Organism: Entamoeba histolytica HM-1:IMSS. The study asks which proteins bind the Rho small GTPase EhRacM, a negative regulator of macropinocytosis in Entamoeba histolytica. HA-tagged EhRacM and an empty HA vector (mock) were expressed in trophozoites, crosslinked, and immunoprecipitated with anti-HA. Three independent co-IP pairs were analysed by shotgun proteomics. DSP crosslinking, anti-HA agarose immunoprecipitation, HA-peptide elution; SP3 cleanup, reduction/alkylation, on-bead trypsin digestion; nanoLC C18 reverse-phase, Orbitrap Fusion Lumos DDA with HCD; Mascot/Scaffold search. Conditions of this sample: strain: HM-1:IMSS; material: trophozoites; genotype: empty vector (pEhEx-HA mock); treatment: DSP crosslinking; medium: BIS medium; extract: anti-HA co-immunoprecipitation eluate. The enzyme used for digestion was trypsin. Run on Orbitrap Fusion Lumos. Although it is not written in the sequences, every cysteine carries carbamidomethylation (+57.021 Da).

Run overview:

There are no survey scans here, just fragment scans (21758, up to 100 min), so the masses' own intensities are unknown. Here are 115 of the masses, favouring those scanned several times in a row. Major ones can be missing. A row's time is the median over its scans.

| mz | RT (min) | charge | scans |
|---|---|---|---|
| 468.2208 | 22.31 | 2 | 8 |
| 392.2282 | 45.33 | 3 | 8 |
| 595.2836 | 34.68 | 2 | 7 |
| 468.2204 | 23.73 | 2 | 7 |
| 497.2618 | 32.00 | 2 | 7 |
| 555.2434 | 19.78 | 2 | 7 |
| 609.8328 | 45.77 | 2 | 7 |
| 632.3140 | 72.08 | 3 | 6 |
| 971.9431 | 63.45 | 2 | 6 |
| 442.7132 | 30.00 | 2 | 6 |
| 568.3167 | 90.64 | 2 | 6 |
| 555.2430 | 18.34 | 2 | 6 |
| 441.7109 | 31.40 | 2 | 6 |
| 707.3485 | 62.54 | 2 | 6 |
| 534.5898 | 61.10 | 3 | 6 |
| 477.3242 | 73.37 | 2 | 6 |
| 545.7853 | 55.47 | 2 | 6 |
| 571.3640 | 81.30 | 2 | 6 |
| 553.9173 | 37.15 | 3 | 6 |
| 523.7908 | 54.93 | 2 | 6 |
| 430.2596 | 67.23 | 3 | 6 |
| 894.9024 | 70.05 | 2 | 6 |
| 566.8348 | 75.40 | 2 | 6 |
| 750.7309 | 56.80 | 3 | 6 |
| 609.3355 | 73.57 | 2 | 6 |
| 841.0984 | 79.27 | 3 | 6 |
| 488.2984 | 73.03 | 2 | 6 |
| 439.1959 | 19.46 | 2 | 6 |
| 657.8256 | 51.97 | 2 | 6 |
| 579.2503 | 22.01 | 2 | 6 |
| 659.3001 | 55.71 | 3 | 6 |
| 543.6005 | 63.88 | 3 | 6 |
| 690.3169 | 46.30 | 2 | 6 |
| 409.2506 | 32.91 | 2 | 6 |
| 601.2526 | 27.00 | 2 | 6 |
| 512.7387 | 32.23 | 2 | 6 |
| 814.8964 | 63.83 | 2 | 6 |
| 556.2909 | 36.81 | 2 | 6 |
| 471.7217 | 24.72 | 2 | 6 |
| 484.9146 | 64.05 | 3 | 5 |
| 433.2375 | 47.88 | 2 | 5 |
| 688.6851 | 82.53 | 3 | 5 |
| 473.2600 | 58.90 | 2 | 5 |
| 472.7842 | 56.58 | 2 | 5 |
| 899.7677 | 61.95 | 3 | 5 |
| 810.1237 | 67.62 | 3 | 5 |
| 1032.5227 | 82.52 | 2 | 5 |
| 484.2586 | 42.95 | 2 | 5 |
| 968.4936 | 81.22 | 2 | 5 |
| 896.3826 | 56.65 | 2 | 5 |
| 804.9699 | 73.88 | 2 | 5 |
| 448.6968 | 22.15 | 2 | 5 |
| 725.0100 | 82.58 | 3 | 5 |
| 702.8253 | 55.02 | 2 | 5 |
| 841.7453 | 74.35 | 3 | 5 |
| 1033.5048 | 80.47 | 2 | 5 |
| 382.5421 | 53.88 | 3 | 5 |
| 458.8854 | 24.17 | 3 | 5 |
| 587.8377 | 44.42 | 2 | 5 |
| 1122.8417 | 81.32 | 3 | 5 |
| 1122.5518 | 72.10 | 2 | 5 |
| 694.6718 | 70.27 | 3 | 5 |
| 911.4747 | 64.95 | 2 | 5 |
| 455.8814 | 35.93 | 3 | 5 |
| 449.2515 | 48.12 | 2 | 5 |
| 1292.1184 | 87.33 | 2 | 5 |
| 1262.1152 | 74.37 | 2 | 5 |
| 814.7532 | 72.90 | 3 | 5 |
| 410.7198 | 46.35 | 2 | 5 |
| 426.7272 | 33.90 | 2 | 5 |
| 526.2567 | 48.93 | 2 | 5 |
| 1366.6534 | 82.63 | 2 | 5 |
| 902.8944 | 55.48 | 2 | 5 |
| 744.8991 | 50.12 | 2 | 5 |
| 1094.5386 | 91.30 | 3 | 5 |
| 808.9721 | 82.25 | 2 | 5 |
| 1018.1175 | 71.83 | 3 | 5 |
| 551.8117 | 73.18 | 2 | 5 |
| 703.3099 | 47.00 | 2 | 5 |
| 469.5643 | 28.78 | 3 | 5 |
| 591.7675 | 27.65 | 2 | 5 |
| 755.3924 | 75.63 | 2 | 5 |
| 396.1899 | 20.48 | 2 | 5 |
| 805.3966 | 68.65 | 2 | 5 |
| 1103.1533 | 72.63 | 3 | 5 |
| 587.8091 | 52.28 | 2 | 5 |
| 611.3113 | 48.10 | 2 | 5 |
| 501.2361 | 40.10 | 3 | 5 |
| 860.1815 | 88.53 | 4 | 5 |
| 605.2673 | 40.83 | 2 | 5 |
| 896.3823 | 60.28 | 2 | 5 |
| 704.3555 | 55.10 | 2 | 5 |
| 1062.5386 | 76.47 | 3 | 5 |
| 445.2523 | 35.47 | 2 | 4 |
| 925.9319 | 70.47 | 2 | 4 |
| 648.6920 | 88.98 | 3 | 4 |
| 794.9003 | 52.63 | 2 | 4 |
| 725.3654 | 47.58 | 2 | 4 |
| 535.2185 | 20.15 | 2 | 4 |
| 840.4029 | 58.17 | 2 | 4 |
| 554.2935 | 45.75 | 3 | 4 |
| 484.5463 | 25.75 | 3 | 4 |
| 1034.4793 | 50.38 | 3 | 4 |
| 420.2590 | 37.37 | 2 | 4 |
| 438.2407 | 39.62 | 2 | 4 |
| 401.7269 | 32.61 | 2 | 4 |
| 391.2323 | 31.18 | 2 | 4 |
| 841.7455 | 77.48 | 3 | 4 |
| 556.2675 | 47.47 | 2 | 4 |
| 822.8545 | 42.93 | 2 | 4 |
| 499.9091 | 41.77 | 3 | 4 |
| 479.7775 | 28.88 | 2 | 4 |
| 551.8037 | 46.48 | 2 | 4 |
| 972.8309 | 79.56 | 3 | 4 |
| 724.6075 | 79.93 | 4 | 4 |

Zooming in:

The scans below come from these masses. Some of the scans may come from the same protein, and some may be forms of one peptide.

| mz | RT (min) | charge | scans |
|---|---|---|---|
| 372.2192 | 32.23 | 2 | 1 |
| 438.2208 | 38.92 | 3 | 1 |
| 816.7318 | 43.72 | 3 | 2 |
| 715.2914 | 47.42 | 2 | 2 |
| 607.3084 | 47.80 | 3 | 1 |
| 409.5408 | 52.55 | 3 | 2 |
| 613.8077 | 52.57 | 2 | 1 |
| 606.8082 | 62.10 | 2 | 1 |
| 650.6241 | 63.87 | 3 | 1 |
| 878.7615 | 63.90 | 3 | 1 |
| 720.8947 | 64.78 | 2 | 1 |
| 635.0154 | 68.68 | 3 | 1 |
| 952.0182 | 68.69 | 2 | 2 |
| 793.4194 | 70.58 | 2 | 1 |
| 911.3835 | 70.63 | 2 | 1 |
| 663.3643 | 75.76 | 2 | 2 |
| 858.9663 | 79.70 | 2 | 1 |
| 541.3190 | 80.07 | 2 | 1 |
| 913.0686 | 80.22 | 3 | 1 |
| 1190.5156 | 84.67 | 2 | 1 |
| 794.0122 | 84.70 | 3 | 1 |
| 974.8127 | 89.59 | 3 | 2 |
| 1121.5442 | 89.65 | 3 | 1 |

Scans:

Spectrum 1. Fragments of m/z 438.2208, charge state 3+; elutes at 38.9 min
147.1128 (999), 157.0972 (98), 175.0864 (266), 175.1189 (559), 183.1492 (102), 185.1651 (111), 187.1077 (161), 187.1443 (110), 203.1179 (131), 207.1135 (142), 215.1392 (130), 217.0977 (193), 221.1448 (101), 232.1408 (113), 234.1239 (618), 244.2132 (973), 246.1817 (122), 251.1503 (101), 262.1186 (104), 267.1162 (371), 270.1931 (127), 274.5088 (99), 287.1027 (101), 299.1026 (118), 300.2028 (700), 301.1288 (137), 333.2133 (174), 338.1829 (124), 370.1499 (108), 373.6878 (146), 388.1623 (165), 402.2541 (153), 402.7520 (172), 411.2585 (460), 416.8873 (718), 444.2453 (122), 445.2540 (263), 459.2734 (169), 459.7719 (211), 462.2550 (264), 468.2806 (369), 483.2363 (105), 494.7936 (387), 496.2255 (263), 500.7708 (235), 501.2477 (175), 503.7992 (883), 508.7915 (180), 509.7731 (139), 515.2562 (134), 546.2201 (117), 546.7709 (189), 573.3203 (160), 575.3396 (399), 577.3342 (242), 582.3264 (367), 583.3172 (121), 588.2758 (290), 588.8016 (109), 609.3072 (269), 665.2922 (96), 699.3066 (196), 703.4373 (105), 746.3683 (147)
Leading candidate: M[Oxidation]FEGEKLESVK
P(correct): 0.99
Source protein: Protein transport protein Sec24, putative (EHI_048310, A0A8U0WPL7)
Fragment ions:
147.1128  y1
246.1817  y2
267.1162  a2
333.2133  y3
416.8873  p-CH4SO+++
444.2453  y4-H2O
445.2540  y8++
462.2550  y4
500.7708  y9-H2O++
509.7731  y9++
546.2201  b5-CH4SO
575.3396  y5
703.4373  y6

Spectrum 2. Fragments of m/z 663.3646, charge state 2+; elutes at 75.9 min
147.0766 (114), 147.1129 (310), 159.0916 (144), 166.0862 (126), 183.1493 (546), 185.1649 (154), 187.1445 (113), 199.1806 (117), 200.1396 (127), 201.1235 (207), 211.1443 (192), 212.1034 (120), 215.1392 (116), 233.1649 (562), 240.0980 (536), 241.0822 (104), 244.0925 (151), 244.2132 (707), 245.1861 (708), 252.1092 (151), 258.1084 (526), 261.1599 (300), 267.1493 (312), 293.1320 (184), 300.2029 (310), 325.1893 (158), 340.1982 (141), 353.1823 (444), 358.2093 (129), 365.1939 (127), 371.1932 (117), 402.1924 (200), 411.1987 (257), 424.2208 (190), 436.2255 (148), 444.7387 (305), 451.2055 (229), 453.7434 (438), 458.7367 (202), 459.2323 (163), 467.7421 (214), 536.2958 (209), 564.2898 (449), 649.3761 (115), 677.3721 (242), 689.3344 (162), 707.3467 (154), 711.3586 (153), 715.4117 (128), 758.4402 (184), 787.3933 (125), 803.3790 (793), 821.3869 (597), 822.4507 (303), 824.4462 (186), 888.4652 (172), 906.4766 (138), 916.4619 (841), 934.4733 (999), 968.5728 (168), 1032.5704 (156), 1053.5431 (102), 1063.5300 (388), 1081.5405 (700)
Leading candidate: EQLAQHNIFLL
P(correct): 0.99
Source protein: Aspartate--ammonia ligase, putative (EHI_148470, C4LT17)
Fragment ions:
233.1649  IF-CO internal
240.0980  b2-H2O
241.0822  b2-NH3
245.1861  y2
252.1092  HN internal
258.1084  b2
261.1599  IF internal
353.1823  b3-H2O
365.1939  HNI internal
371.1932  b3
402.1924  b7-H2O++
411.1987  b7++
424.2208  b4-H2O
451.2055  AQHN internal
458.7367  b8-H2O++
459.2323  b8-NH3++
467.7421  b8++
689.3344  b6-H2O
707.3467  b6
803.3790  b7-H2O
821.3869  b7
906.4766  a8
916.4619  b8-H2O
934.4733  b8
1053.5431  a9
1063.5300  b9-H2O
1081.5405  b9

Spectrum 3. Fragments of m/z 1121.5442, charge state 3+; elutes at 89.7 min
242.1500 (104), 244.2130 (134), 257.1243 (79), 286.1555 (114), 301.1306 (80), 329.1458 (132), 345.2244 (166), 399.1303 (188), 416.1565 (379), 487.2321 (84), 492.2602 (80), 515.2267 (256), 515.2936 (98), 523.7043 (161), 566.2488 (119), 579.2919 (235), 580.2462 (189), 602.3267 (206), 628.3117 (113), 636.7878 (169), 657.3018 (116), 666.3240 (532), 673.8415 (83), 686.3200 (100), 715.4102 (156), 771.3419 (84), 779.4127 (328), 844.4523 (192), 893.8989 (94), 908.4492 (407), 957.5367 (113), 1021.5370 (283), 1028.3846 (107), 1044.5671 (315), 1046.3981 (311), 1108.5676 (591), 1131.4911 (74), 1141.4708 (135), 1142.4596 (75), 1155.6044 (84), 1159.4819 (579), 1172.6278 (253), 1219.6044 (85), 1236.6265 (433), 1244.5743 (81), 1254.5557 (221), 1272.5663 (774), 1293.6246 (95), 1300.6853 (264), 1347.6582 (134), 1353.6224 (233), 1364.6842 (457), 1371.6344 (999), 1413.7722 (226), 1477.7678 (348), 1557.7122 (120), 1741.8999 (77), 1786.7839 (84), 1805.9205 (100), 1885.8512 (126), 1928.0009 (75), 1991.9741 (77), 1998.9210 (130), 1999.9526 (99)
Leading candidate: EGYHGLNCDIIVWNDVLQQSLELSSM[Oxidation]GIR
P(correct): 0.99
Source protein: Aspartate--ammonia ligase, putative (EHI_148470, C4LT17)
Fragment ions:
242.1500  LQ internal
257.1243  QQ internal
286.1555  VW internal
301.1306  YH internal
329.1458  NDV internal
345.2244  y3
416.1565  WND internal
492.2602  y4
515.2267  VWND internal
515.2936  y5-CH4SO
523.7043  b9++
579.2919  y5
580.2462  b10++
602.3267  y6-CH4SO
636.7878  b11++
657.3018  b6
666.3240  y6
673.8415  y12-H2O++
686.3200  b12++
715.4102  y7-CH4SO
771.3419  b7
779.4127  y7
844.4523  y8-CH4SO
893.8989  b15++
908.4492  y8
957.5367  y9-CH4SO
1021.5370  y9
1028.3846  b9-H2O
1044.5671  y10-CH4SO
1046.3981  b9
1108.5676  y10
1131.4911  a10
1141.4708  b10-H2O
1142.4596  b10-NH3
1159.4819  b10
1172.6278  y11-CH4SO
1219.6044  y11-NH3
1236.6265  y11
1244.5743  a11
1254.5557  b11-H2O
1272.5663  b11
1300.6853  y12-CH4SO
1347.6582  y12-NH3
1353.6224  b12-H2O
1364.6842  y12
1371.6344  b12
1413.7722  y13-CH4SO
1477.7678  y13
1557.7122  b13
1741.8999  y16-CH4SO
1786.7839  b15
1805.9205  y16
1885.8512  b16
1991.9741  y17
1998.9210  b17

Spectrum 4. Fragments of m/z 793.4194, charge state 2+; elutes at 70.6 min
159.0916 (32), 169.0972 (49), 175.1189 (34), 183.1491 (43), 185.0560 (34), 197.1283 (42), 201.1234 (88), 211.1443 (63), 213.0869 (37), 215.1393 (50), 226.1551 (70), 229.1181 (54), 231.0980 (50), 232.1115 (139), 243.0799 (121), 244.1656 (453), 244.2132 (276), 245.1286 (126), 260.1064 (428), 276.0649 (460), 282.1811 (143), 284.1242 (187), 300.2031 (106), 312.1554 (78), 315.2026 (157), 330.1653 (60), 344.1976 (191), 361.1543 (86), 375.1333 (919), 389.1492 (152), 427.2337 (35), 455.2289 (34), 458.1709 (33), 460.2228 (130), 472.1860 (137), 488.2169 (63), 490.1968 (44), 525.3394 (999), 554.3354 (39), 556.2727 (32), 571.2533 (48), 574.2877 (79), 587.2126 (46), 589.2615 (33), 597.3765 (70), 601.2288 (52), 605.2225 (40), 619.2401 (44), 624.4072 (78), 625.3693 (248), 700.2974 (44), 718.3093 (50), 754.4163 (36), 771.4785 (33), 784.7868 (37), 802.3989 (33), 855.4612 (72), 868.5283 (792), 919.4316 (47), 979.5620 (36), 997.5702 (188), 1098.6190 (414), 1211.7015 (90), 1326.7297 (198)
Leading candidate: VCDITEPFVPLAPK
P(correct): 0.99
Source protein: Protein transport protein Sec24, putative (EHI_048310, A0A8U0WPL7)
Fragment ions:
169.0972  AP internal
183.1491  PL-CO internal
197.1283  VP internal
201.1234  DI-CO internal
211.1443  PL internal
213.0869  TE-H2O internal
215.1393  IT internal
226.1551  y2-H2O
229.1181  DI internal
231.0980  TE internal
232.1115  a2
244.1656  y2
245.1286  PF internal
260.1064  b2
276.0649  CD internal
282.1811  PLA internal
312.1554  DIT-H2O internal
315.2026  y3
330.1653  DIT internal
344.1976  PFV internal
375.1333  b3
389.1492  CDI internal
460.2228  a4
488.2169  b4
490.1968  CDIT internal
525.3394  y5
554.3354  PFVPL internal
571.2533  b5-H2O
589.2615  b5
624.4072  y6
625.3693  PFVPLA internal
700.2974  b6-H2O
718.3093  b6
771.4785  y7
868.5283  y8
979.5620  y9-H2O
997.5702  y9
1098.6190  y10
1211.7015  y11
1326.7297  y12

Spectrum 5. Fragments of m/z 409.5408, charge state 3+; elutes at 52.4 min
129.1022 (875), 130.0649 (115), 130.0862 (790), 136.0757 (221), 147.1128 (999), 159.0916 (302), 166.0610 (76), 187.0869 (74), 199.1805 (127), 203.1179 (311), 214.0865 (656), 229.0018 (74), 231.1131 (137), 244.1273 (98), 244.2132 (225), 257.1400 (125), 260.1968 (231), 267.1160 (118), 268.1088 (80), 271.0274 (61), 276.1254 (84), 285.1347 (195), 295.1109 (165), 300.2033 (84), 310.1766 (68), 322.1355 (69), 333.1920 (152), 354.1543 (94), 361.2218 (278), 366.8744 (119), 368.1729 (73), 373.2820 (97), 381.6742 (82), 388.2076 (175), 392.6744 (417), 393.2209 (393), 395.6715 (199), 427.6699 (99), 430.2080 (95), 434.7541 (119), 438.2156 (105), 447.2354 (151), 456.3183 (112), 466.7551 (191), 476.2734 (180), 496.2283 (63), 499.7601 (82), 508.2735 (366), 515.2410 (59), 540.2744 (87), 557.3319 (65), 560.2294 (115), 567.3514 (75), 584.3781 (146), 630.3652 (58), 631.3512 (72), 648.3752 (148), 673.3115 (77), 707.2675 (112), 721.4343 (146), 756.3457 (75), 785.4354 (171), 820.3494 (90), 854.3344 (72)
Leading candidate: FM[Oxidation]FHQM[Oxidation]LLK
P(correct): 0.99
Source protein: Aspartate--ammonia ligase, putative (EHI_148470, C4LT17)
Fragment ions:
129.1022  y1-H2O
130.0862  y1-NH3
147.1128  y1
231.1131  b2-CH4SO
260.1968  y2
267.1160  a2
295.1109  b2
354.1543  b5++
361.2218  y6-CH4SO++
373.2820  y3
388.2076  p-CH4SO+++
393.2209  y6++
427.6699  b6++
434.7541  y7-CH4SO++
456.3183  y4-CH4SO
466.7551  y7++
508.2735  y8-CH4SO++
515.2410  b4-CH4SO
540.2744  y8++
560.2294  M[Oxidation]FHQ internal
584.3781  y5-CH4SO
631.3512  y5-NH3
648.3752  y5
721.4343  y6-CH4SO
785.4354  y6
854.3344  b6

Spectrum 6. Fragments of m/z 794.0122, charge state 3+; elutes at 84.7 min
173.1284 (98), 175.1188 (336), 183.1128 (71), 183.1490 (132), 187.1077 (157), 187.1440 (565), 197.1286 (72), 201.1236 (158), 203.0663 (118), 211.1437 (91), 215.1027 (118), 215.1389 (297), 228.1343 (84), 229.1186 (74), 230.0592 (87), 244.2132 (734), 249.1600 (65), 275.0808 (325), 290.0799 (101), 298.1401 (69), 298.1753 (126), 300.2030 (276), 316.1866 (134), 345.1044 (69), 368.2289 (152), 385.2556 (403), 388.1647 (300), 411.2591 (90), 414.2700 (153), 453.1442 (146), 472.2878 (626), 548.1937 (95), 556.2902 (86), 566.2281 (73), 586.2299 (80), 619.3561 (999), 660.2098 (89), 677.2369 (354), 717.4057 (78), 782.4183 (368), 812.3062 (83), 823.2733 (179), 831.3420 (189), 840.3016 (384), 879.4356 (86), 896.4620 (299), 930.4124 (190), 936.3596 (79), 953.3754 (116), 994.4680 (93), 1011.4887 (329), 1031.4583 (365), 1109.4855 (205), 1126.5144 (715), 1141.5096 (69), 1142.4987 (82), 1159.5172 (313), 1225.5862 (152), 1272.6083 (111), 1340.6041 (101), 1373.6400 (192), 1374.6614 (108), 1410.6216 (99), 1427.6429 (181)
Leading candidate: CNLCEYLSDVDDNYFSPLR
P(correct): 0.99
Source protein: Protein transport protein Sec24, putative (EHI_048310, A0A8U0WPL7)
Fragment ions:
173.1284  LS-CO internal
175.1188  y1
183.1128  LS-H2O internal
183.1490  PL-CO internal
187.1077  DV-CO internal
201.1236  LS internal
203.0663  SD internal
211.1437  PL internal
215.1027  DV internal
228.1343  y4-NH3++
275.0808  b2
290.0799  CE internal
298.1753  SPL internal
345.1044  DDN internal
368.2289  y3-NH3
385.2556  y3
388.1647  b3
453.1442  CEY internal
472.2878  y4
548.1937  b4
566.2281  LCEY internal
619.3561  y5
660.2098  b5-NH3
677.2369  b5
782.4183  y6
812.3062  a6
823.2733  b6-NH3
840.3016  b6
879.4356  y7-NH3
896.4620  y7
936.3596  b7-NH3
994.4680  y8-NH3
1011.4887  y8
1109.4855  y9-NH3
1126.5144  y9
1225.5862  y10
1340.6041  y11
1410.6216  y12-NH3
1427.6429  y12

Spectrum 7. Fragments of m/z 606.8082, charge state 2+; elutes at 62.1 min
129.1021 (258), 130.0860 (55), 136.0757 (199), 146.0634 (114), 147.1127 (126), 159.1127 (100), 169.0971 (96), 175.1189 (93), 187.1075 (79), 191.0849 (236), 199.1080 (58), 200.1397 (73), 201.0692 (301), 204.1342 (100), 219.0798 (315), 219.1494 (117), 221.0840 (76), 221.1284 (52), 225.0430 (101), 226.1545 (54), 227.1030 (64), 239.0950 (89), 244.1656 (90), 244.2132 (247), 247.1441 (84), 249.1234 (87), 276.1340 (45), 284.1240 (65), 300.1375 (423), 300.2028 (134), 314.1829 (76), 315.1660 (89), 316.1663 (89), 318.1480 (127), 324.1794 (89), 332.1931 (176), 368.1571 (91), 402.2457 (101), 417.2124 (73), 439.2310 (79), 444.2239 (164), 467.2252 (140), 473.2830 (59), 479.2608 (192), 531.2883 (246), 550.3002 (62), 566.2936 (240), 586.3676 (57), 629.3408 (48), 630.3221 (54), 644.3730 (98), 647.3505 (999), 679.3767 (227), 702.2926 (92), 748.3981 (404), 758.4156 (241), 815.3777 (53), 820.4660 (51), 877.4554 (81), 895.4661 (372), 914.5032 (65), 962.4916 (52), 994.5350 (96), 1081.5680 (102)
Leading candidate: MSVFTPAFQGK
P(correct): 0.99
Source protein: Protein transport protein Sec24, putative (EHI_048310, A0A8U0WPL7)
Fragment ions:
129.1021  y1-H2O
130.0860  y1-NH3
147.1127  y1
169.0971  PA internal
187.1075  y2-NH3
191.0849  a2
199.1080  TP internal
201.0692  b2-H2O
204.1342  y2
219.0798  b2
219.1494  VF-CO internal
221.1284  FT-CO internal
247.1441  VF internal
249.1234  FT internal
276.1340  FQ internal
300.1375  b3-H2O
314.1829  y3-H2O
315.1660  y3-NH3
316.1663  PAF internal
318.1480  b3
324.1794  y6++
332.1931  y3
417.2124  FTPA internal
439.2310  y8-H2O++
444.2239  PAFQ internal
479.2608  y4
550.3002  y5
630.3221  y6-NH3
647.3505  y6
748.3981  y7
877.4554  y8-H2O
895.4661  y8
994.5350  y9
1081.5680  y10
Probably co-isolated: TEHVVIPEGVNIEINR/3 at m/z 607.00, with y1 175.1189, b3 368.1571, y3 402.2457, b4 467.2252, y4 531.2883, b5 566.2936, y5 644.3730, b6 679.3767, y6 758.4156, y8 914.5032, b9 962.4916

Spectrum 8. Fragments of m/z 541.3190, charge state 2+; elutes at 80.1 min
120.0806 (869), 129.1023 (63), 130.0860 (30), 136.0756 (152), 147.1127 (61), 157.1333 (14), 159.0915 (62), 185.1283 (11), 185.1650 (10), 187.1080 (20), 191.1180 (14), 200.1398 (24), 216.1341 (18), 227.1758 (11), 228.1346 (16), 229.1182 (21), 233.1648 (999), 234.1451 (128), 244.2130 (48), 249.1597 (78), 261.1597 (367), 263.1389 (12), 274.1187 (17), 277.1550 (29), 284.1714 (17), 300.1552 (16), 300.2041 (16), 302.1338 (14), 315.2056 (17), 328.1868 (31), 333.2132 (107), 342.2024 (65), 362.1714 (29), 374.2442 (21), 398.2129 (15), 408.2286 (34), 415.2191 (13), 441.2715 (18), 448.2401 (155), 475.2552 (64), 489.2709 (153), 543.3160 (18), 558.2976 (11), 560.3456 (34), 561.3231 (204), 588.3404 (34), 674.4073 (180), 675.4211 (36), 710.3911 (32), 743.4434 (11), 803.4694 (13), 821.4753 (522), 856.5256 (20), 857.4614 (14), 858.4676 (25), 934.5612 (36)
Leading candidate: FIFLIDVSK
P(correct): 0.99
Source protein: Protein transport protein Sec24, putative (EHI_048310, A0A8U0WPL7)
Fragment ions:
120.0806  immonium F
129.1023  y1-H2O
130.0860  y1-NH3
147.1127  y1
187.1080  VS internal
216.1341  y2-H2O
227.1758  LI internal
229.1182  ID internal
233.1648  a2
234.1451  y2
261.1597  b2
302.1338  DVS internal
315.2056  y3-H2O
328.1868  IDV internal
333.2132  y3
342.2024  LID internal
374.2442  IFL internal
408.2286  b3
415.2191  IDVS internal
441.2715  LIDV internal
448.2401  y4
489.2709  FLID internal
543.3160  y5-H2O
561.3231  y5
674.4073  y6
803.4694  y7-H2O
821.4753  y7
934.5612  y8

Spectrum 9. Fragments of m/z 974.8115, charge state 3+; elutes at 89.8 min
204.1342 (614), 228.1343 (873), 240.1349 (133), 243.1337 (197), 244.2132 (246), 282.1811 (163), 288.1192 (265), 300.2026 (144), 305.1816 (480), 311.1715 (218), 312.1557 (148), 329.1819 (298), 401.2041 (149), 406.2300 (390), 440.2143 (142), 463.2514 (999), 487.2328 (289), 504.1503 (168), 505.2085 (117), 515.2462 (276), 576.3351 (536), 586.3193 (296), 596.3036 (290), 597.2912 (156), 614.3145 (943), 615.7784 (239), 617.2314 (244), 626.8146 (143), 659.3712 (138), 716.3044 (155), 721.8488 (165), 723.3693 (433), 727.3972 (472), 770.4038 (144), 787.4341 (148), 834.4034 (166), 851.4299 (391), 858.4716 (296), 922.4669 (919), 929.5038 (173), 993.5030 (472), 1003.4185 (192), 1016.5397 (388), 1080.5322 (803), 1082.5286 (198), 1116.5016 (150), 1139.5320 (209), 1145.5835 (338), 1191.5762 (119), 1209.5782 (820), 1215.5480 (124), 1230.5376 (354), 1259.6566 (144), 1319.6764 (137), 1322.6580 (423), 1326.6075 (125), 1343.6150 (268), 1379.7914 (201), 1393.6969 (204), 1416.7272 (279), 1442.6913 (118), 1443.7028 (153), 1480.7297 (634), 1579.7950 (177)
Leading candidate: NITEGVINDNCLVSAIESAAQM[Oxidation]IGTTGK
P(correct): 0.99
Source protein: Protein transport protein Sec24, putative (EHI_048310, A0A8U0WPL7)
Fragment ions:
204.1342  y2
228.1343  b2
243.1337  IE internal
288.1192  TEG internal
305.1816  y3
311.1715  b3-H2O
312.1557  b3-NH3
329.1819  b3
401.2041  ITEG internal
406.2300  y4
440.2143  b4-H2O
463.2514  y5
487.2328  NCLV internal
504.1503  NDNC internal
515.2462  b5
576.3351  y6
586.3193  a6
596.3036  b6-H2O
597.2912  b6-NH3
614.3145  b6
659.3712  y7-CH4SO
723.3693  y7
727.3972  b7
787.4341  y8-CH4SO
834.4034  y8-NH3
851.4299  y8
858.4716  y9-CH4SO
922.4669  y9
929.5038  y10-CH4SO
993.5030  y10
1016.5397  y11-CH4SO
1080.5322  y11
1145.5835  y12-CH4SO
1191.5762  y12-H2O
1209.5782  y12
1230.5376  b11
1322.6580  y13
1326.6075  b12-NH3
1343.6150  b12
1393.6969  y14
1416.7272  y15-CH4SO
1442.6913  b13
1443.7028  b13 isotope
1480.7297  y15
1579.7950  y16

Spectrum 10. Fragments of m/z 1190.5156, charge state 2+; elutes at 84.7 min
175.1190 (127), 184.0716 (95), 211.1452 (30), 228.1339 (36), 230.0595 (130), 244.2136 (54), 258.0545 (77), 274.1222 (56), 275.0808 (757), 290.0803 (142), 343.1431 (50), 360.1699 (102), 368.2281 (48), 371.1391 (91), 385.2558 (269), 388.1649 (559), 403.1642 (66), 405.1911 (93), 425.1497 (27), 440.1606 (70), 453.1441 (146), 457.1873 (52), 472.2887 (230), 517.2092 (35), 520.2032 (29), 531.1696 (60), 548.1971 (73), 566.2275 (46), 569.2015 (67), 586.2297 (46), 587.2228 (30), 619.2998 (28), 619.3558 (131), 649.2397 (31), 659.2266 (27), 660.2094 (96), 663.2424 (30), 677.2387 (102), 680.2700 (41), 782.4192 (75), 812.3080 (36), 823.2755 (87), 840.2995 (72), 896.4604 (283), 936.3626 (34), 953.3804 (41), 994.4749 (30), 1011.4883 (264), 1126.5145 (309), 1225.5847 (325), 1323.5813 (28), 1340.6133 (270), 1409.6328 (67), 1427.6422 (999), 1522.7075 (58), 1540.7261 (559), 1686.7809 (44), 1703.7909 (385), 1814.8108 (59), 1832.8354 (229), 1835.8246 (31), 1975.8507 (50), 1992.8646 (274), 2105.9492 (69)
Same neutral mass as scan 6, in a different charge state and at about the same time. Recurring here: that scan's y5, y6, y7, y8, y9, y10, y11 and y12.
Leading candidate: CNLCEYLSDVDDNYFSPLR
P(correct): 0.99
Source protein: Protein transport protein Sec24, putative (EHI_048310, A0A8U0WPL7)
Fragment ions:
175.1190  y1
211.1452  PL internal
228.1339  NL internal
258.0545  b2-NH3
274.1222  LC internal
275.0808  b2
290.0803  CE internal
360.1699  a3
368.2281  y3-NH3
371.1391  b3-NH3
385.2558  y3
388.1649  b3
403.1642  LCE internal
453.1441  CEY internal
472.2887  y4
517.2092  NLCE internal
520.2032  a4
531.1696  b4-NH3
548.1971  b4
566.2275  LCEY internal
619.3558  y5
649.2397  a5
659.2266  b5-H2O
660.2094  b5-NH3
677.2387  b5
782.4192  y6
812.3080  a6
823.2755  b6-NH3
840.2995  b6
896.4604  y7
936.3626  b7-NH3
953.3804  b7
1011.4883  y8
1126.5145  y9
1225.5847  y10
1323.5813  y11-NH3
1340.6133  y11
1409.6328  y12-H2O
1427.6422  y12
1522.7075  y13-H2O
1540.7261  y13
1703.7909  y14
1814.8108  y15-H2O
1832.8354  y15
1975.8507  y16-NH3
1992.8646  y16
2105.9492  y17

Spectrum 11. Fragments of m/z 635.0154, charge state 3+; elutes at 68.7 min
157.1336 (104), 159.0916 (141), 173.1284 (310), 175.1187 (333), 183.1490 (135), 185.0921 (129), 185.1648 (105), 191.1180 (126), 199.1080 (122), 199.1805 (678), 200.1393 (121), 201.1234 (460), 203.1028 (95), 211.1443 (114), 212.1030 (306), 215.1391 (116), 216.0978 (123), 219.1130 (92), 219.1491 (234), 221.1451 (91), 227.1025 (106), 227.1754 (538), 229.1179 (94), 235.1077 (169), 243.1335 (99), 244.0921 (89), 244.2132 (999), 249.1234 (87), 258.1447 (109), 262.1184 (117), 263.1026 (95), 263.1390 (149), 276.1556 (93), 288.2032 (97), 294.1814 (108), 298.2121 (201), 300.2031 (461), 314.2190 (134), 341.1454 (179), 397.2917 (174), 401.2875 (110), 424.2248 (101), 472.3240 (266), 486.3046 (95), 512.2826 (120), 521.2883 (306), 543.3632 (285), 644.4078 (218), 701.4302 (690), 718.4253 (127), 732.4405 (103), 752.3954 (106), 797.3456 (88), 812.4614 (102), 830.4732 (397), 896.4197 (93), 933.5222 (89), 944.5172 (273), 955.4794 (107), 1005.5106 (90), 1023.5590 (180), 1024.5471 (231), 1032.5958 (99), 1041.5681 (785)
Leading candidate: ILAFTTSQPNEGTAALIR
P(correct): 0.99
Source protein: Protein transport protein Sec24, putative (EHI_048310, A0A8U0WPL7)
Fragment ions:
175.1187  y1
185.0921  TT-H2O internal
191.1180  AF-CO internal
199.1805  a2
203.1028  TT internal
212.1030  PN internal
216.0978  SQ internal
219.1130  AF internal
227.1754  b2
244.0921  NE internal
249.1234  FT internal
288.2032  y2
298.2121  b3
341.1454  PNE internal
401.2875  y3
472.3240  y4
512.2826  y10-H2O++
521.2883  y10++
543.3632  y5
644.4078  y6
701.4302  y7
812.4614  y8-H2O
830.4732  y8
944.5172  y9
1023.5590  y10-H2O
1024.5471  y10-NH3
1041.5681  y10

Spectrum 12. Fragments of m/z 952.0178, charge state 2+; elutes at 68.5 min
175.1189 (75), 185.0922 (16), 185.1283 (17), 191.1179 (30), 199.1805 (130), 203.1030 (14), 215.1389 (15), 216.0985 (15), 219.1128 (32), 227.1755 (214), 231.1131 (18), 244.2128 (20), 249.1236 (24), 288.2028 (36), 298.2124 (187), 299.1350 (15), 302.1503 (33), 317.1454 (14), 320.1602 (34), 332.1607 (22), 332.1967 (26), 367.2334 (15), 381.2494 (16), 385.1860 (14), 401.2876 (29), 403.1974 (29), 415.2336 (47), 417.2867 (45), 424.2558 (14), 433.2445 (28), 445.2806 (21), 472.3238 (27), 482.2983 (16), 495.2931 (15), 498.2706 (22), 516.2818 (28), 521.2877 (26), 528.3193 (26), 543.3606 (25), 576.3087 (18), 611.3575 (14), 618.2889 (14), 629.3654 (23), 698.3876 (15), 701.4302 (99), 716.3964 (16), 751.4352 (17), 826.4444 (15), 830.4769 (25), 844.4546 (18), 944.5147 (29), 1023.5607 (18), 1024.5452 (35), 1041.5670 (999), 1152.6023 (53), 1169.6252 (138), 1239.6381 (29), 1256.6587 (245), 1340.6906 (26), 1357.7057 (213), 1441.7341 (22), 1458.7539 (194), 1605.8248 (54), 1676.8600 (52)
The same neutral mass as scan 11, at another charge and at about the same time. The peaks in common include scan 11's y3, y4, y5, y7, y8, y9, y10 and y10++.
Leading candidate: ILAFTTSQPNEGTAALIR
P(correct): 0.99
Source protein: Protein transport protein Sec24, putative (EHI_048310, A0A8U0WPL7)
Fragment ions:
175.1189  y1
185.0922  TT-H2O internal
185.1283  LA internal
191.1179  AF-CO internal
199.1805  a2
203.1030  TT internal
216.0985  SQ internal
219.1128  AF internal
227.1755  b2
231.1131  FT-H2O internal
249.1236  FT internal
288.2028  y2
298.2124  b3
299.1350  TSQ-H2O internal
302.1503  AFT-H2O internal
317.1454  TSQ internal
320.1602  AFT internal
332.1967  LAF internal
401.2876  y3
417.2867  a4
433.2445  LAFT internal
445.2806  b4
472.3238  y4
521.2877  y10++
528.3193  b5-H2O
543.3606  y5
576.3087  y11-H2O++
629.3654  b6-H2O
701.4302  y7
716.3964  b7-H2O
830.4769  y8
844.4546  b8-H2O
944.5147  y9
1023.5607  y10-H2O
1024.5452  y10-NH3
1041.5670  y10
1152.6023  y11-NH3
1169.6252  y11
1239.6381  y12-NH3
1256.6587  y12
1340.6906  y13-NH3
1357.7057  y13
1441.7341  y14-NH3
1458.7539  y14
1605.8248  y15
1676.8600  y16

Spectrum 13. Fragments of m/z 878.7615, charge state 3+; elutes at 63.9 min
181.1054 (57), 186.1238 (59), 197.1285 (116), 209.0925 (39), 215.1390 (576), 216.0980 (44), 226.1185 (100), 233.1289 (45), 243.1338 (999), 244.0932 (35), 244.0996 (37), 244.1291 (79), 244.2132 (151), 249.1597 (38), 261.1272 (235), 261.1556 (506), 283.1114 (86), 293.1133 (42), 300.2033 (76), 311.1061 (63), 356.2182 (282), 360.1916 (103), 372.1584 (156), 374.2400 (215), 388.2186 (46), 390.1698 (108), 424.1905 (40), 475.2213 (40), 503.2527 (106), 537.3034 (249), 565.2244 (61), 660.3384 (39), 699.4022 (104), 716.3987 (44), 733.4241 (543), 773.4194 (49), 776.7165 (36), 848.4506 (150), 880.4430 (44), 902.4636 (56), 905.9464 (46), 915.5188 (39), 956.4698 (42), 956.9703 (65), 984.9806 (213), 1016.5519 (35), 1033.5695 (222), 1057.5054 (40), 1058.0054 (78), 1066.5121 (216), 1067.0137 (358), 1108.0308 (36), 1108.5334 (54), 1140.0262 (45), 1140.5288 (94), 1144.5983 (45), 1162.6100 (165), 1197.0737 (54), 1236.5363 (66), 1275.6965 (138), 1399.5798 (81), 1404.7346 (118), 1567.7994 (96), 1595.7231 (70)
Leading candidate: IELM[Oxidation]YGTNEYELEGKDPVYINK
P(correct): 0.99
Source protein: Protein transport protein Sec24, putative (EHI_048310, A0A8U0WPL7)
Fragment ions:
186.1238  GK internal
197.1285  PV internal
215.1390  a2
216.0980  TN internal
243.1338  b2
244.0932  NE internal
244.1291  y2-NH3
261.1272  LM[Oxidation] internal
261.1556  y2
283.1114  M[Oxidation]Y-CO internal
293.1133  EY internal
311.1061  M[Oxidation]Y internal
356.2182  b3
360.1916  PVY internal
372.1584  ELM[Oxidation]-H2O internal
374.2400  y3
390.1698  ELM[Oxidation] internal
424.1905  LM[Oxidation]Y internal
475.2213  DPVY internal
503.2527  b4
537.3034  y4
716.3987  y6-NH3
733.4241  y6
848.4506  y7
905.9464  y15++
956.4698  y16++
956.9703  y16++ isotope
984.9806  y17++
1033.5695  y9
1057.5054  y18-H2O++
1058.0054  y18-NH3++
1066.5121  y18++
1067.0137  y18++ isotope
1108.0308  y19-CH4SO++
1108.5334  y19-CH4SO++ isotope
1140.0262  y19++
1140.5288  y19++ isotope
1144.5983  y10-H2O
1162.6100  y10
1275.6965  y11
1404.7346  y12
1567.7994  y13

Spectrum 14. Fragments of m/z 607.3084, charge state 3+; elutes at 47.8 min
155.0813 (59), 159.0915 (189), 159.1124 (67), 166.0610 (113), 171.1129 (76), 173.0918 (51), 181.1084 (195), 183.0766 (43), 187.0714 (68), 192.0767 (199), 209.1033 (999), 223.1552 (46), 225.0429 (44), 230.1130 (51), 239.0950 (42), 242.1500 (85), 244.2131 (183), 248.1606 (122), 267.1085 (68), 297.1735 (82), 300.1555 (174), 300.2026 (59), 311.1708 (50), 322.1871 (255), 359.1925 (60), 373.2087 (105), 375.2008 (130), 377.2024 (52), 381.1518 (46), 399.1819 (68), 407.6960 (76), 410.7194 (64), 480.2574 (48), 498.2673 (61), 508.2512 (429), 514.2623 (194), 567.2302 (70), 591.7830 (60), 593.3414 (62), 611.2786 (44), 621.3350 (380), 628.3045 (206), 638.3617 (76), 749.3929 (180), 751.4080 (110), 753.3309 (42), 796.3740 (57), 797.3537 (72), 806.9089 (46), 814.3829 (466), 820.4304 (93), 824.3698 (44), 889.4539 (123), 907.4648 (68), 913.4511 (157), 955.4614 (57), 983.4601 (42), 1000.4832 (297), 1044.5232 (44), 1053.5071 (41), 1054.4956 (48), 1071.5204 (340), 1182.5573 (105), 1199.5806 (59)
Leading candidate: AHIGEIQASVWNHETK
P(correct): 0.99
Source protein: Aspartate--ammonia ligase, putative (EHI_148470, C4LT17)
Fragment ions:
159.0915  immonium W
171.1129  IG internal
181.1084  a2
187.0714  GE internal
209.1033  b2
242.1500  IQ internal
248.1606  y2
267.1085  HE internal
300.1555  IGE internal
311.1708  b6++
322.1871  b3
359.1925  y3-H2O
375.2008  b7++
377.2024  y3
381.1518  NHE internal
399.1819  y6-NH3++
407.6960  y6++
410.7194  b8++
480.2574  a5
508.2512  b5
514.2623  y4
567.2302  WNHE internal
591.7830  y10-NH3++
593.3414  a6
611.2786  y5-NH3
621.3350  b6
628.3045  y5
749.3929  b7
796.3740  y6-H2O
797.3537  y6-NH3
814.3829  y6
820.4304  b8
889.4539  b9-H2O
907.4648  b9
913.4511  y7
983.4601  y8-NH3
1000.4832  y8
1053.5071  y9-H2O
1054.4956  y9-NH3
1071.5204  y9
1182.5573  y10-NH3
1199.5806  y10

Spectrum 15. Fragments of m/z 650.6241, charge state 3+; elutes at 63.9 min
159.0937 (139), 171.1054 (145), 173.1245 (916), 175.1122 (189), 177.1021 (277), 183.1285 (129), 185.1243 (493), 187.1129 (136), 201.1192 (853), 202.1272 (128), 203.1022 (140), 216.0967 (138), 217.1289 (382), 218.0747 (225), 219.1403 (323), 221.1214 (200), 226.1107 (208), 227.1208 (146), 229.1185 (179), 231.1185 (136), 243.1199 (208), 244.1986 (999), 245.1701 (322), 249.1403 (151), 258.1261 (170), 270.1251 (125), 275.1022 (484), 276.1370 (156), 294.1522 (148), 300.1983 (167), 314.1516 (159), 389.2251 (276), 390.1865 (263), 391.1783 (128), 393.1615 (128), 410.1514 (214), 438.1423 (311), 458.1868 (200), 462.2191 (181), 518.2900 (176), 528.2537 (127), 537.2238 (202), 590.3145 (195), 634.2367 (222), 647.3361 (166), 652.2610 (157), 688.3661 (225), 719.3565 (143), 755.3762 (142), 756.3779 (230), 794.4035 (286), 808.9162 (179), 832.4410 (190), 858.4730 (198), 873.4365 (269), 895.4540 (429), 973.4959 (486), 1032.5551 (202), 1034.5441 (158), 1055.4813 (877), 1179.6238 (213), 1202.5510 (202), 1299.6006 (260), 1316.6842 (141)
Leading candidate: CGGYVNPFCTFEEGGKK
P(correct): 0.99
Source protein: Protein transport protein Sec24, putative (EHI_048310, A0A8U0WPL7)
Fragment ions:
410.1514  a4
438.1423  b4
518.2900  y5
647.3361  y6
794.4035  y7
895.4540  y8
1055.4813  y9
1202.5510  y10
1299.6006  y11

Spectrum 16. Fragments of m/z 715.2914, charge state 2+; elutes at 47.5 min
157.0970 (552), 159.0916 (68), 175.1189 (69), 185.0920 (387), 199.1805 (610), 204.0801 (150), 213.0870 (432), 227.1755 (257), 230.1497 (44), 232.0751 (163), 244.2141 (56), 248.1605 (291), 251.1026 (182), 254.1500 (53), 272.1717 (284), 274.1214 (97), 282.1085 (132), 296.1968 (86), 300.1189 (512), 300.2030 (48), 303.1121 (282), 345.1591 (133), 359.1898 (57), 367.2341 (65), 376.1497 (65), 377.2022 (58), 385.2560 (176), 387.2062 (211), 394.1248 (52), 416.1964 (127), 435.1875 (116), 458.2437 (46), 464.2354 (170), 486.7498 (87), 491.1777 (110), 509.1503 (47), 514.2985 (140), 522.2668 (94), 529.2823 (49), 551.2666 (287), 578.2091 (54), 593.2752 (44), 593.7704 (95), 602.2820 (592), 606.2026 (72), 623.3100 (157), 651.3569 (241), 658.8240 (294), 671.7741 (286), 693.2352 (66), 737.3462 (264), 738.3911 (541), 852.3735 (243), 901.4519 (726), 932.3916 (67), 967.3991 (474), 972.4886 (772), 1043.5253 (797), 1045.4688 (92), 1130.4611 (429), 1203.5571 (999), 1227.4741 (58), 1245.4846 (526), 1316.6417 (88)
Leading candidate: SPDYDDWSSETK
P(correct): 0.99
Source protein: Aspartate--ammonia ligase, putative (EHI_148470, C4LT17)
Fragment ions:
157.0970  a2
159.0916  immonium W
185.0920  b2
230.1497  y2-H2O
248.1605  y2
282.1085  b3-H2O
300.1189  b3
359.1898  y3-H2O
376.1497  PDY internal
377.2022  y3
394.1248  DYD internal
464.2354  y4
491.1777  PDYD internal
509.1503  DYDD internal
551.2666  y5
578.2091  b5
606.2026  PDYDD internal
671.7741  y11++
693.2352  b6
737.3462  y6
852.3735  y7
967.3991  y8
1130.4611  y9
1227.4741  y10-H2O
1245.4846  y10
Probably co-isolated: ILCAAYSHELPR/2 at m/z 715.37, with y1 175.1189, b2 227.1755, y2 272.1717, y3 385.2560, b3 387.2062, b4 458.2437, y4 514.2985, b5 529.2823, y5 651.3569, y6 738.3911, y7 901.4519, y8 972.4886, y9 1043.5253, y10 1203.5571, y11 1316.6417

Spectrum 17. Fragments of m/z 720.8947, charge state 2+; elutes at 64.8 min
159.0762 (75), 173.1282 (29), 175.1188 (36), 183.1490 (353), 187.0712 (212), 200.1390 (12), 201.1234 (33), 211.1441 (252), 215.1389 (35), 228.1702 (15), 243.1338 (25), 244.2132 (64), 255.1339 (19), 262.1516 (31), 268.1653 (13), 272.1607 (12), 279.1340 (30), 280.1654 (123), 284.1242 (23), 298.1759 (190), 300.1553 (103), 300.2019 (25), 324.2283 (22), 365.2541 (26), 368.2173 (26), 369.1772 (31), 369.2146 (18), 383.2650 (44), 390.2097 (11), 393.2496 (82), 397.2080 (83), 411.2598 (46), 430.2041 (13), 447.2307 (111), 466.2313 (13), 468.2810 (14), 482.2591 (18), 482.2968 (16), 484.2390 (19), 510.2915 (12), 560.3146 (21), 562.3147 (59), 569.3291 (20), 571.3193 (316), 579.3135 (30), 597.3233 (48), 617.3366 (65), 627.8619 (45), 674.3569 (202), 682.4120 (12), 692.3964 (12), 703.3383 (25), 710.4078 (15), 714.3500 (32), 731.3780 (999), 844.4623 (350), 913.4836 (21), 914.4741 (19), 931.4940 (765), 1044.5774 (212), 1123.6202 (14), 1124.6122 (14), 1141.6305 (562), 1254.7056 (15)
Leading candidate: GELPLSIGGGIGQSR
P(correct): 0.99
Source protein: Aspartate--ammonia ligase, putative (EHI_148470, C4LT17)
Fragment ions:
159.0762  a2
173.1282  LS-CO internal
175.1188  y1
183.1490  LP-CO internal
187.0712  b2
201.1234  LS internal
211.1441  LP internal
215.1389  EL-CO internal
243.1338  EL internal
262.1516  y2
272.1607  a3
280.1654  PLS-H2O internal
298.1759  PLS internal
300.1553  b3
324.2283  LPL internal
369.2146  a4
390.2097  y3
397.2080  b4
411.2598  LPLS internal
430.2041  y4-NH3
447.2307  y4
468.2810  PLSIG internal
482.2968  a5
510.2915  b5
560.3146  y5
562.3147  y12-H2O++
569.3291  a6
571.3193  y12++
579.3135  b6-H2O
597.3233  b6
617.3366  y6
627.8619  y13++
674.3569  y7
682.4120  a7
710.4078  b7
714.3500  y8-NH3
731.3780  y8
844.4623  y9
913.4836  y10-H2O
914.4741  y10-NH3
931.4940  y10
1044.5774  y11
1123.6202  y12-H2O
1124.6122  y12-NH3
1141.6305  y12
1254.7056  y13

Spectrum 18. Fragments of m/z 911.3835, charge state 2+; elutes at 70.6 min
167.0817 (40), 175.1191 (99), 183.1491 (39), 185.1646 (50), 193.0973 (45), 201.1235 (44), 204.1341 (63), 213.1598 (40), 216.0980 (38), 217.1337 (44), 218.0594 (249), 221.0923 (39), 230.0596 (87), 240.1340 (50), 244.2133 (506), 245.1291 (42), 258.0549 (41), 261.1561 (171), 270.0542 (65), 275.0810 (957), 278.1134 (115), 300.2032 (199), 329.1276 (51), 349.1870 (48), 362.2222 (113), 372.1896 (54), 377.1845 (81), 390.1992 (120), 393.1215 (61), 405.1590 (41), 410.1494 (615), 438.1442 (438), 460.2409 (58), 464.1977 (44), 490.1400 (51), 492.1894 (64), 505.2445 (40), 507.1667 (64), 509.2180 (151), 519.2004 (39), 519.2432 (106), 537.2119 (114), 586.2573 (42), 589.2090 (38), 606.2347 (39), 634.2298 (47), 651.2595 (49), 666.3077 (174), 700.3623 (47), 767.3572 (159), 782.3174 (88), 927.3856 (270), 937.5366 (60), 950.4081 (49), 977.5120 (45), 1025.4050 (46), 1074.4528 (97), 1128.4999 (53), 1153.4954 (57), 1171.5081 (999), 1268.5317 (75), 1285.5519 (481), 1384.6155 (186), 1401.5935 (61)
Relative to scan 15, the neutral mass is about 128.10 Da lighter. Shared peaks include that scan's b4. Moved by the same mass: that scan's y5 to 390.1992 (y4 here), y6 to 519.2432 (y5 here), y7 to 666.3077 (y6 here), y8 to 767.3572 (y7 here), y9 to 927.3856 (y8 here).
Leading candidate: CGGYVNPFCTFEEGGK
P(correct): 0.99
Source protein: Protein transport protein Sec24, putative (EHI_048310, A0A8U0WPL7)
Fragment ions:
193.0973  GY-CO internal
204.1341  y2
217.1337  PF-CO internal
218.0594  b2
221.0923  GY internal
245.1291  PF internal
261.1561  y3
275.0810  b3
278.1134  GGY internal
372.1896  y4-H2O
377.1845  YVN internal
390.1992  y4
405.1590  PFC internal
410.1494  a4
438.1442  b4
464.1977  y8++
509.2180  a5
519.2004  b5-H2O
519.2432  y5
537.2119  b5
586.2573  y10++
634.2298  b6-NH3
651.2595  b6
666.3077  y6
767.3572  y7
782.3174  PFCTFE internal
927.3856  y8
1074.4528  y9
1153.4954  y10-H2O
1171.5081  y10
1268.5317  y11-NH3
1285.5519  y11
1384.6155  y12

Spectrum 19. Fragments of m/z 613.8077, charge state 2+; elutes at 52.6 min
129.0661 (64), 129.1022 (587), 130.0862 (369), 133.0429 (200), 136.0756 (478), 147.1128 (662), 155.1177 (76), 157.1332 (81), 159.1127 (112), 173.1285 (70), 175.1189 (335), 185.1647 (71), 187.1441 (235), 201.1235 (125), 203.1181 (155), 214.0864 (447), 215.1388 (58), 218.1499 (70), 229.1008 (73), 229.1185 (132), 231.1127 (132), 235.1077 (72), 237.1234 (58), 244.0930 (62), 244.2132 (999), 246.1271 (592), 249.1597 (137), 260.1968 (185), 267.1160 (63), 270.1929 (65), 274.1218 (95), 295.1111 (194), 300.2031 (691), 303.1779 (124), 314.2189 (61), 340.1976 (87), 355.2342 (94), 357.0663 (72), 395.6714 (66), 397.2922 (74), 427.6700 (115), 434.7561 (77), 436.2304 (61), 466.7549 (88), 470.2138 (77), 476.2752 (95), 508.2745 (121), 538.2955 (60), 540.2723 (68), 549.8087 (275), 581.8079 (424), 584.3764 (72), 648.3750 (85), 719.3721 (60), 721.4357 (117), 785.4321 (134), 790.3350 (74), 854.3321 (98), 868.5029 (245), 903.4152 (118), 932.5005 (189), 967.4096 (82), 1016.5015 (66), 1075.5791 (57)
Same neutral mass as scan 5, in a different charge state and at about the same time. Recurring here: scan 5's b6, b6++, y1, y2, y5, y6, y7++ and y8++.
Leading candidate: FM[Oxidation]FHQM[Oxidation]LLK
P(correct): 0.99
Source protein: Aspartate--ammonia ligase, putative (EHI_148470, C4LT17)
Fragment ions:
129.1022  y1-H2O
130.0862  y1-NH3
147.1128  y1
231.1127  b2-CH4SO
260.1968  y2
267.1160  a2
295.1111  b2
427.6700  b6++
434.7561  y7-CH4SO++
466.7549  y7++
508.2745  y8-CH4SO++
540.2723  y8++
581.8079  p-CH4SO++
584.3764  y5-CH4SO
648.3750  y5
721.4357  y6-CH4SO
785.4321  y6
790.3350  b6-CH4SO
854.3321  b6
868.5029  y7-CH4SO
903.4152  b7-CH4SO
932.5005  y7
967.4096  b7
1016.5015  b8-CH4SO

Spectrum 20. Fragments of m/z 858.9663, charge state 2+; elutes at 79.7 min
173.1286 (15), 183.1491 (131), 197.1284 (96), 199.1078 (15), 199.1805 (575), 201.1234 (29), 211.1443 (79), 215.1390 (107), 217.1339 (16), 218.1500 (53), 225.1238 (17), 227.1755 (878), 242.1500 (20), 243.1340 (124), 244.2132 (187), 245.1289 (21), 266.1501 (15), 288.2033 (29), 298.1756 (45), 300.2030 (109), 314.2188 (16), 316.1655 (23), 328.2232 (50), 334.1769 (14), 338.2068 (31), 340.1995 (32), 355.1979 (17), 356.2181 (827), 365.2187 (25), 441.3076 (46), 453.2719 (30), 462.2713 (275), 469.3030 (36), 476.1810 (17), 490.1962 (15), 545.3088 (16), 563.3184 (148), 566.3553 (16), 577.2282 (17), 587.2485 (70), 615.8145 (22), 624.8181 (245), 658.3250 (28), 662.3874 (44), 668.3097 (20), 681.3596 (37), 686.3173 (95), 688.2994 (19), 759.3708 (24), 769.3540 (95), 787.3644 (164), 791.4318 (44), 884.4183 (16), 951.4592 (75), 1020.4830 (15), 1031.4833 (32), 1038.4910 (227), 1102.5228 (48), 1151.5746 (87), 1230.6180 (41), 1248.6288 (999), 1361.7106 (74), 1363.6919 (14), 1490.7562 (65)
Leading candidate: LLEIPLSCEVTPFAK
P(correct): 0.99
Source protein: Protein transport protein Sec24, putative (EHI_048310, A0A8U0WPL7)
Fragment ions:
183.1491  IP-CO internal
199.1078  TP internal
199.1805  a2
201.1234  y2-NH3
211.1443  IP internal
215.1390  LE-CO internal
217.1339  PF-CO internal
218.1500  y2
225.1238  LE-H2O internal
227.1755  b2
243.1340  LE internal
245.1289  PF internal
298.1756  PLS internal
316.1655  PFA internal
328.2232  a3
338.2068  b3-H2O
356.2181  b3
365.2187  y3
441.3076  a4
453.2719  LEIP internal
462.2713  y4
469.3030  b4
476.1810  SCEV internal
490.1962  LSCE internal
545.3088  y5-H2O
563.3184  y5
566.3553  b5
587.2485  PLSCE internal
615.8145  y11-H2O++
624.8181  y11++
662.3874  y6
681.3596  y12++
686.3173  PLSCEV internal
791.4318  y7
951.4592  y8
1020.4830  y9-H2O
1038.4910  y9
1151.5746  y10
1230.6180  y11-H2O
1248.6288  y11
1361.7106  y12
1490.7562  y13

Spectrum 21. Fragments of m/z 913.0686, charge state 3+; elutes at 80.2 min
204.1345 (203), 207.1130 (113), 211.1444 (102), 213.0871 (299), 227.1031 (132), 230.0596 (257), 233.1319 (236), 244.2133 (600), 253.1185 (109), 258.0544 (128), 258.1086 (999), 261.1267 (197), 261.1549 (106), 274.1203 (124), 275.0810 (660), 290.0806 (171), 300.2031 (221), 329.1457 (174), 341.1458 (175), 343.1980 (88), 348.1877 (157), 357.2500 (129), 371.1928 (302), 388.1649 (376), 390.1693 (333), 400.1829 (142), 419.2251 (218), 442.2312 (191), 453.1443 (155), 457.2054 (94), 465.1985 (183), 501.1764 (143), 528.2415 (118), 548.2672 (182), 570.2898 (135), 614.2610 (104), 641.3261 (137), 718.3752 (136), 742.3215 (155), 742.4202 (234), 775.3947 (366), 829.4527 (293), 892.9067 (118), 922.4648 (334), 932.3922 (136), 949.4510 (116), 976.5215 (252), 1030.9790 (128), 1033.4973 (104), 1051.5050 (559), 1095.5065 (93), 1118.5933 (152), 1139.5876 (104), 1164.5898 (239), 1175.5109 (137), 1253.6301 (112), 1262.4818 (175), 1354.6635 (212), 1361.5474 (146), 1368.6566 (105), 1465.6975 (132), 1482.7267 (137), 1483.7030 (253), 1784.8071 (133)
Against scan 10, this peptide measures about 357.17 Da heavier. Recurring here: scan 10's b2 and b3. Shifted by that mass: that scan's y3 to 742.4202 (y7 here), y4 to 829.4527 (y8 here), y5 to 976.5215 (y9 here), y6 to 1139.5876 (y10 here), y7 to 1253.6301 (y11 here).
Leading candidate: CNLCEYLSDVDDNYFSPLRGDGK
P(correct): 0.99
Source protein: Protein transport protein Sec24, putative (EHI_048310, A0A8U0WPL7)
Fragment ions:
204.1345  y2
258.0544  b2-NH3
275.0810  b2
388.1649  b3
453.1443  CEY internal
742.4202  y7
829.4527  y8
892.9067  y16++
949.4510  y17++
976.5215  y9
1030.9790  y18++
1095.5065  y19++
1139.5876  y10
1175.5109  y20++
1253.6301  y11
1368.6566  y12
1784.8071  y16

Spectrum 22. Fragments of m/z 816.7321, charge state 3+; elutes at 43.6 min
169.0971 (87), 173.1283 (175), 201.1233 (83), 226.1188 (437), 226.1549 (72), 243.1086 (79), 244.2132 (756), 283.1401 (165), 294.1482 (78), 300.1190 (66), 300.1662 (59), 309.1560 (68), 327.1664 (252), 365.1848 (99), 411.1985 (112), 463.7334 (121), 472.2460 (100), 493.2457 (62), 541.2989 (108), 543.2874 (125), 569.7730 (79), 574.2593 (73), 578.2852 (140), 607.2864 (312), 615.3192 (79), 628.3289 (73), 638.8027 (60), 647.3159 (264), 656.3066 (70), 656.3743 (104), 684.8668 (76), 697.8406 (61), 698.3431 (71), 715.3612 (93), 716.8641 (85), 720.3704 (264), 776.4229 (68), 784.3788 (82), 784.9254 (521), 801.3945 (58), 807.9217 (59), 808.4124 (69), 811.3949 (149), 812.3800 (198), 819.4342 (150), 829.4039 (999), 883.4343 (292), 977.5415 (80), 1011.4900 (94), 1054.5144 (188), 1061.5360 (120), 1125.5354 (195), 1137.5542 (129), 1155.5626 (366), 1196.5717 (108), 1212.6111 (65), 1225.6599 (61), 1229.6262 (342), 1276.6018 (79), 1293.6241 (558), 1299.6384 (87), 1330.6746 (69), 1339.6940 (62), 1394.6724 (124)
Leading candidate: KPSDISSNPQTPANQYINQM[Oxidation]AK
P(correct): 0.99
Source protein: Protein transport protein Sec24, putative (EHI_048310, A0A8U0WPL7)
Fragment ions:
169.0971  PA internal
201.1233  y2-NH3
226.1188  PQ internal
226.1549  b2
243.1086  NQ internal
283.1401  PAN internal
300.1190  PSD internal
309.1560  PQT-H2O internal
327.1664  PQT internal
365.1848  y3
411.1985  PANQ internal
463.7334  b9++
493.2457  y4
541.2989  b5
543.2874  y5-CH4SO
569.7730  b11-NH3++
574.2593  PANQY internal
578.2852  b11++
607.2864  y5
615.3192  y11-CH4SO++
628.3289  b6
638.8027  y11-NH3++
647.3159  y11++
656.3743  y6-CH4SO
697.8406  y12++
698.3431  y12++ isotope
715.3612  b7
720.3704  y6
801.3945  y14-H2O++
811.3949  b8-H2O
812.3800  b8-NH3
819.4342  y7-CH4SO
829.4039  b8
883.4343  y7
1011.4900  y8
1054.5144  b10
1061.5360  y9-CH4SO
1125.5354  y9
1137.5542  b11-H2O
1155.5626  b11
1196.5717  y10
1229.6262  y11-CH4SO
1276.6018  y11-NH3
1293.6241  y11
1330.6746  y12-CH4SO
1394.6724  y12

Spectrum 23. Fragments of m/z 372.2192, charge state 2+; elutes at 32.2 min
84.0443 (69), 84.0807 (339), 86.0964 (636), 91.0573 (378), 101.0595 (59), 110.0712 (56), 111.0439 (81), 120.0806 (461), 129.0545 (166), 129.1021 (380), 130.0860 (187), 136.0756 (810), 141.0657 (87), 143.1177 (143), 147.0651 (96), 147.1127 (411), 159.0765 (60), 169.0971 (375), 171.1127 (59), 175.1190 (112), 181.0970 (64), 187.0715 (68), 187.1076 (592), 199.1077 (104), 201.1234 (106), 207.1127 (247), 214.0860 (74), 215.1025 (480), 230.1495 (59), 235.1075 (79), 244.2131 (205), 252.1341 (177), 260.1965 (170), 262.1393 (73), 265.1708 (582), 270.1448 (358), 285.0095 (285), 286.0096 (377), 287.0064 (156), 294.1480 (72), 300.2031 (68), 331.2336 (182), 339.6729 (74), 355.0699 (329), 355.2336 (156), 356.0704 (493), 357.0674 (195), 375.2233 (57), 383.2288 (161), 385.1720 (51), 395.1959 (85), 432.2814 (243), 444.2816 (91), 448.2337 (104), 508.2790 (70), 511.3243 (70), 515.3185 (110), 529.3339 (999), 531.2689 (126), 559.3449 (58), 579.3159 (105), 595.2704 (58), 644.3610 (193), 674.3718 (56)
Leading candidate: VDPTALK
P(correct): 0.99
Source protein: Aspartate--ammonia ligase, putative (EHI_148470, C4LT17)
Fragment ions:
84.0807  immonium K-NH3
86.0964  immonium L/I
129.1021  y1-H2O
130.0860  y1-NH3
147.1127  y1
187.1076  a2
215.1025  b2
252.1341  PTA-H2O internal
260.1965  y2
265.1708  y5++
270.1448  PTA internal
294.1480  b3-H2O
331.2336  y3
383.2288  PTAL internal
385.1720  DPTA internal
395.1959  b4-H2O
432.2814  y4
511.3243  y5-H2O
529.3339  y5
579.3159  b6-H2O
644.3610  y6

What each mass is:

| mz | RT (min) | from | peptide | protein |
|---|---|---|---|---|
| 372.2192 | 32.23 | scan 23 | VDPTALK | Aspartate--ammonia ligase, putative (C4LT17) |
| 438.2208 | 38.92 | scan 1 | M[Oxidation]FEGEKLESVK | Protein transport protein Sec24, putative (A0A8U0WPL7) |
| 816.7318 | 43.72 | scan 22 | KPSDISSNPQTPANQYINQM[Oxidation]AK | Protein transport protein Sec24, putative (A0A8U0WPL7) |
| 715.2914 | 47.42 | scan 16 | SPDYDDWSSETK | Aspartate--ammonia ligase, putative (C4LT17) |
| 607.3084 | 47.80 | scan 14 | AHIGEIQASVWNHETK | Aspartate--ammonia ligase, putative (C4LT17) |
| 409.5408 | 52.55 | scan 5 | FM[Oxidation]FHQM[Oxidation]LLK | Aspartate--ammonia ligase, putative (C4LT17) |
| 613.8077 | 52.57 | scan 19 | FM[Oxidation]FHQM[Oxidation]LLK | Aspartate--ammonia ligase, putative (C4LT17) |
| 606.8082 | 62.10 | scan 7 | MSVFTPAFQGK | Protein transport protein Sec24, putative (A0A8U0WPL7) |
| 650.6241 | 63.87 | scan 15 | CGGYVNPFCTFEEGGKK | Protein transport protein Sec24, putative (A0A8U0WPL7) |
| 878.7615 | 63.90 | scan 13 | IELM[Oxidation]YGTNEYELEGKDPVYINK | Protein transport protein Sec24, putative (A0A8U0WPL7) |
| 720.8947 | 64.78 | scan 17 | GELPLSIGGGIGQSR | Aspartate--ammonia ligase, putative (C4LT17) |
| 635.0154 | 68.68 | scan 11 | ILAFTTSQPNEGTAALIR | Protein transport protein Sec24, putative (A0A8U0WPL7) |
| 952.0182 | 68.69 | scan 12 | ILAFTTSQPNEGTAALIR | Protein transport protein Sec24, putative (A0A8U0WPL7) |
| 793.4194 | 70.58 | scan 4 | VCDITEPFVPLAPK | Protein transport protein Sec24, putative (A0A8U0WPL7) |
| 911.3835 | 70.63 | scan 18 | CGGYVNPFCTFEEGGK | Protein transport protein Sec24, putative (A0A8U0WPL7) |
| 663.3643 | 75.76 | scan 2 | EQLAQHNIFLL | Aspartate--ammonia ligase, putative (C4LT17) |
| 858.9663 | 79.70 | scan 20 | LLEIPLSCEVTPFAK | Protein transport protein Sec24, putative (A0A8U0WPL7) |
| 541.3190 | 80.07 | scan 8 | FIFLIDVSK | Protein transport protein Sec24, putative (A0A8U0WPL7) |
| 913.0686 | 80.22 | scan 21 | CNLCEYLSDVDDNYFSPLRGDGK | Protein transport protein Sec24, putative (A0A8U0WPL7) |
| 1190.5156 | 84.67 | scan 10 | CNLCEYLSDVDDNYFSPLR | Protein transport protein Sec24, putative (A0A8U0WPL7) |
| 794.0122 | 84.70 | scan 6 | CNLCEYLSDVDDNYFSPLR | Protein transport protein Sec24, putative (A0A8U0WPL7) |
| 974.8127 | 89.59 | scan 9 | NITEGVINDNCLVSAIESAAQM[Oxidation]IGTTGK | Protein transport protein Sec24, putative (A0A8U0WPL7) |
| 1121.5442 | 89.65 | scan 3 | EGYHGLNCDIIVWNDVLQQSLELSSM[Oxidation]GIR | Aspartate--ammonia ligase, putative (C4LT17) |

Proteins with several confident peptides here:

- Scans 1, 4, 6, 7, 8, 9, 10, 11, 12, 13, 15, 18, 20, 21 and 22: 13 peptides of Protein transport protein Sec24, putative (EHI_048310, A0A8U0WPL7). These scans cover residues 154-164, 168-193, 205-221, 224-246, 254-275, 283-291, 344-357 and 380-447 of its 876 residues.
- Scans 2, 3, 5, 14, 16, 17, 19 and 23: 7 peptides of Aspartate--ammonia ligase, putative (EHI_148470, C4LT17). These scans cover residues 226-273, 287-310 and 319-345 of its 345 residues.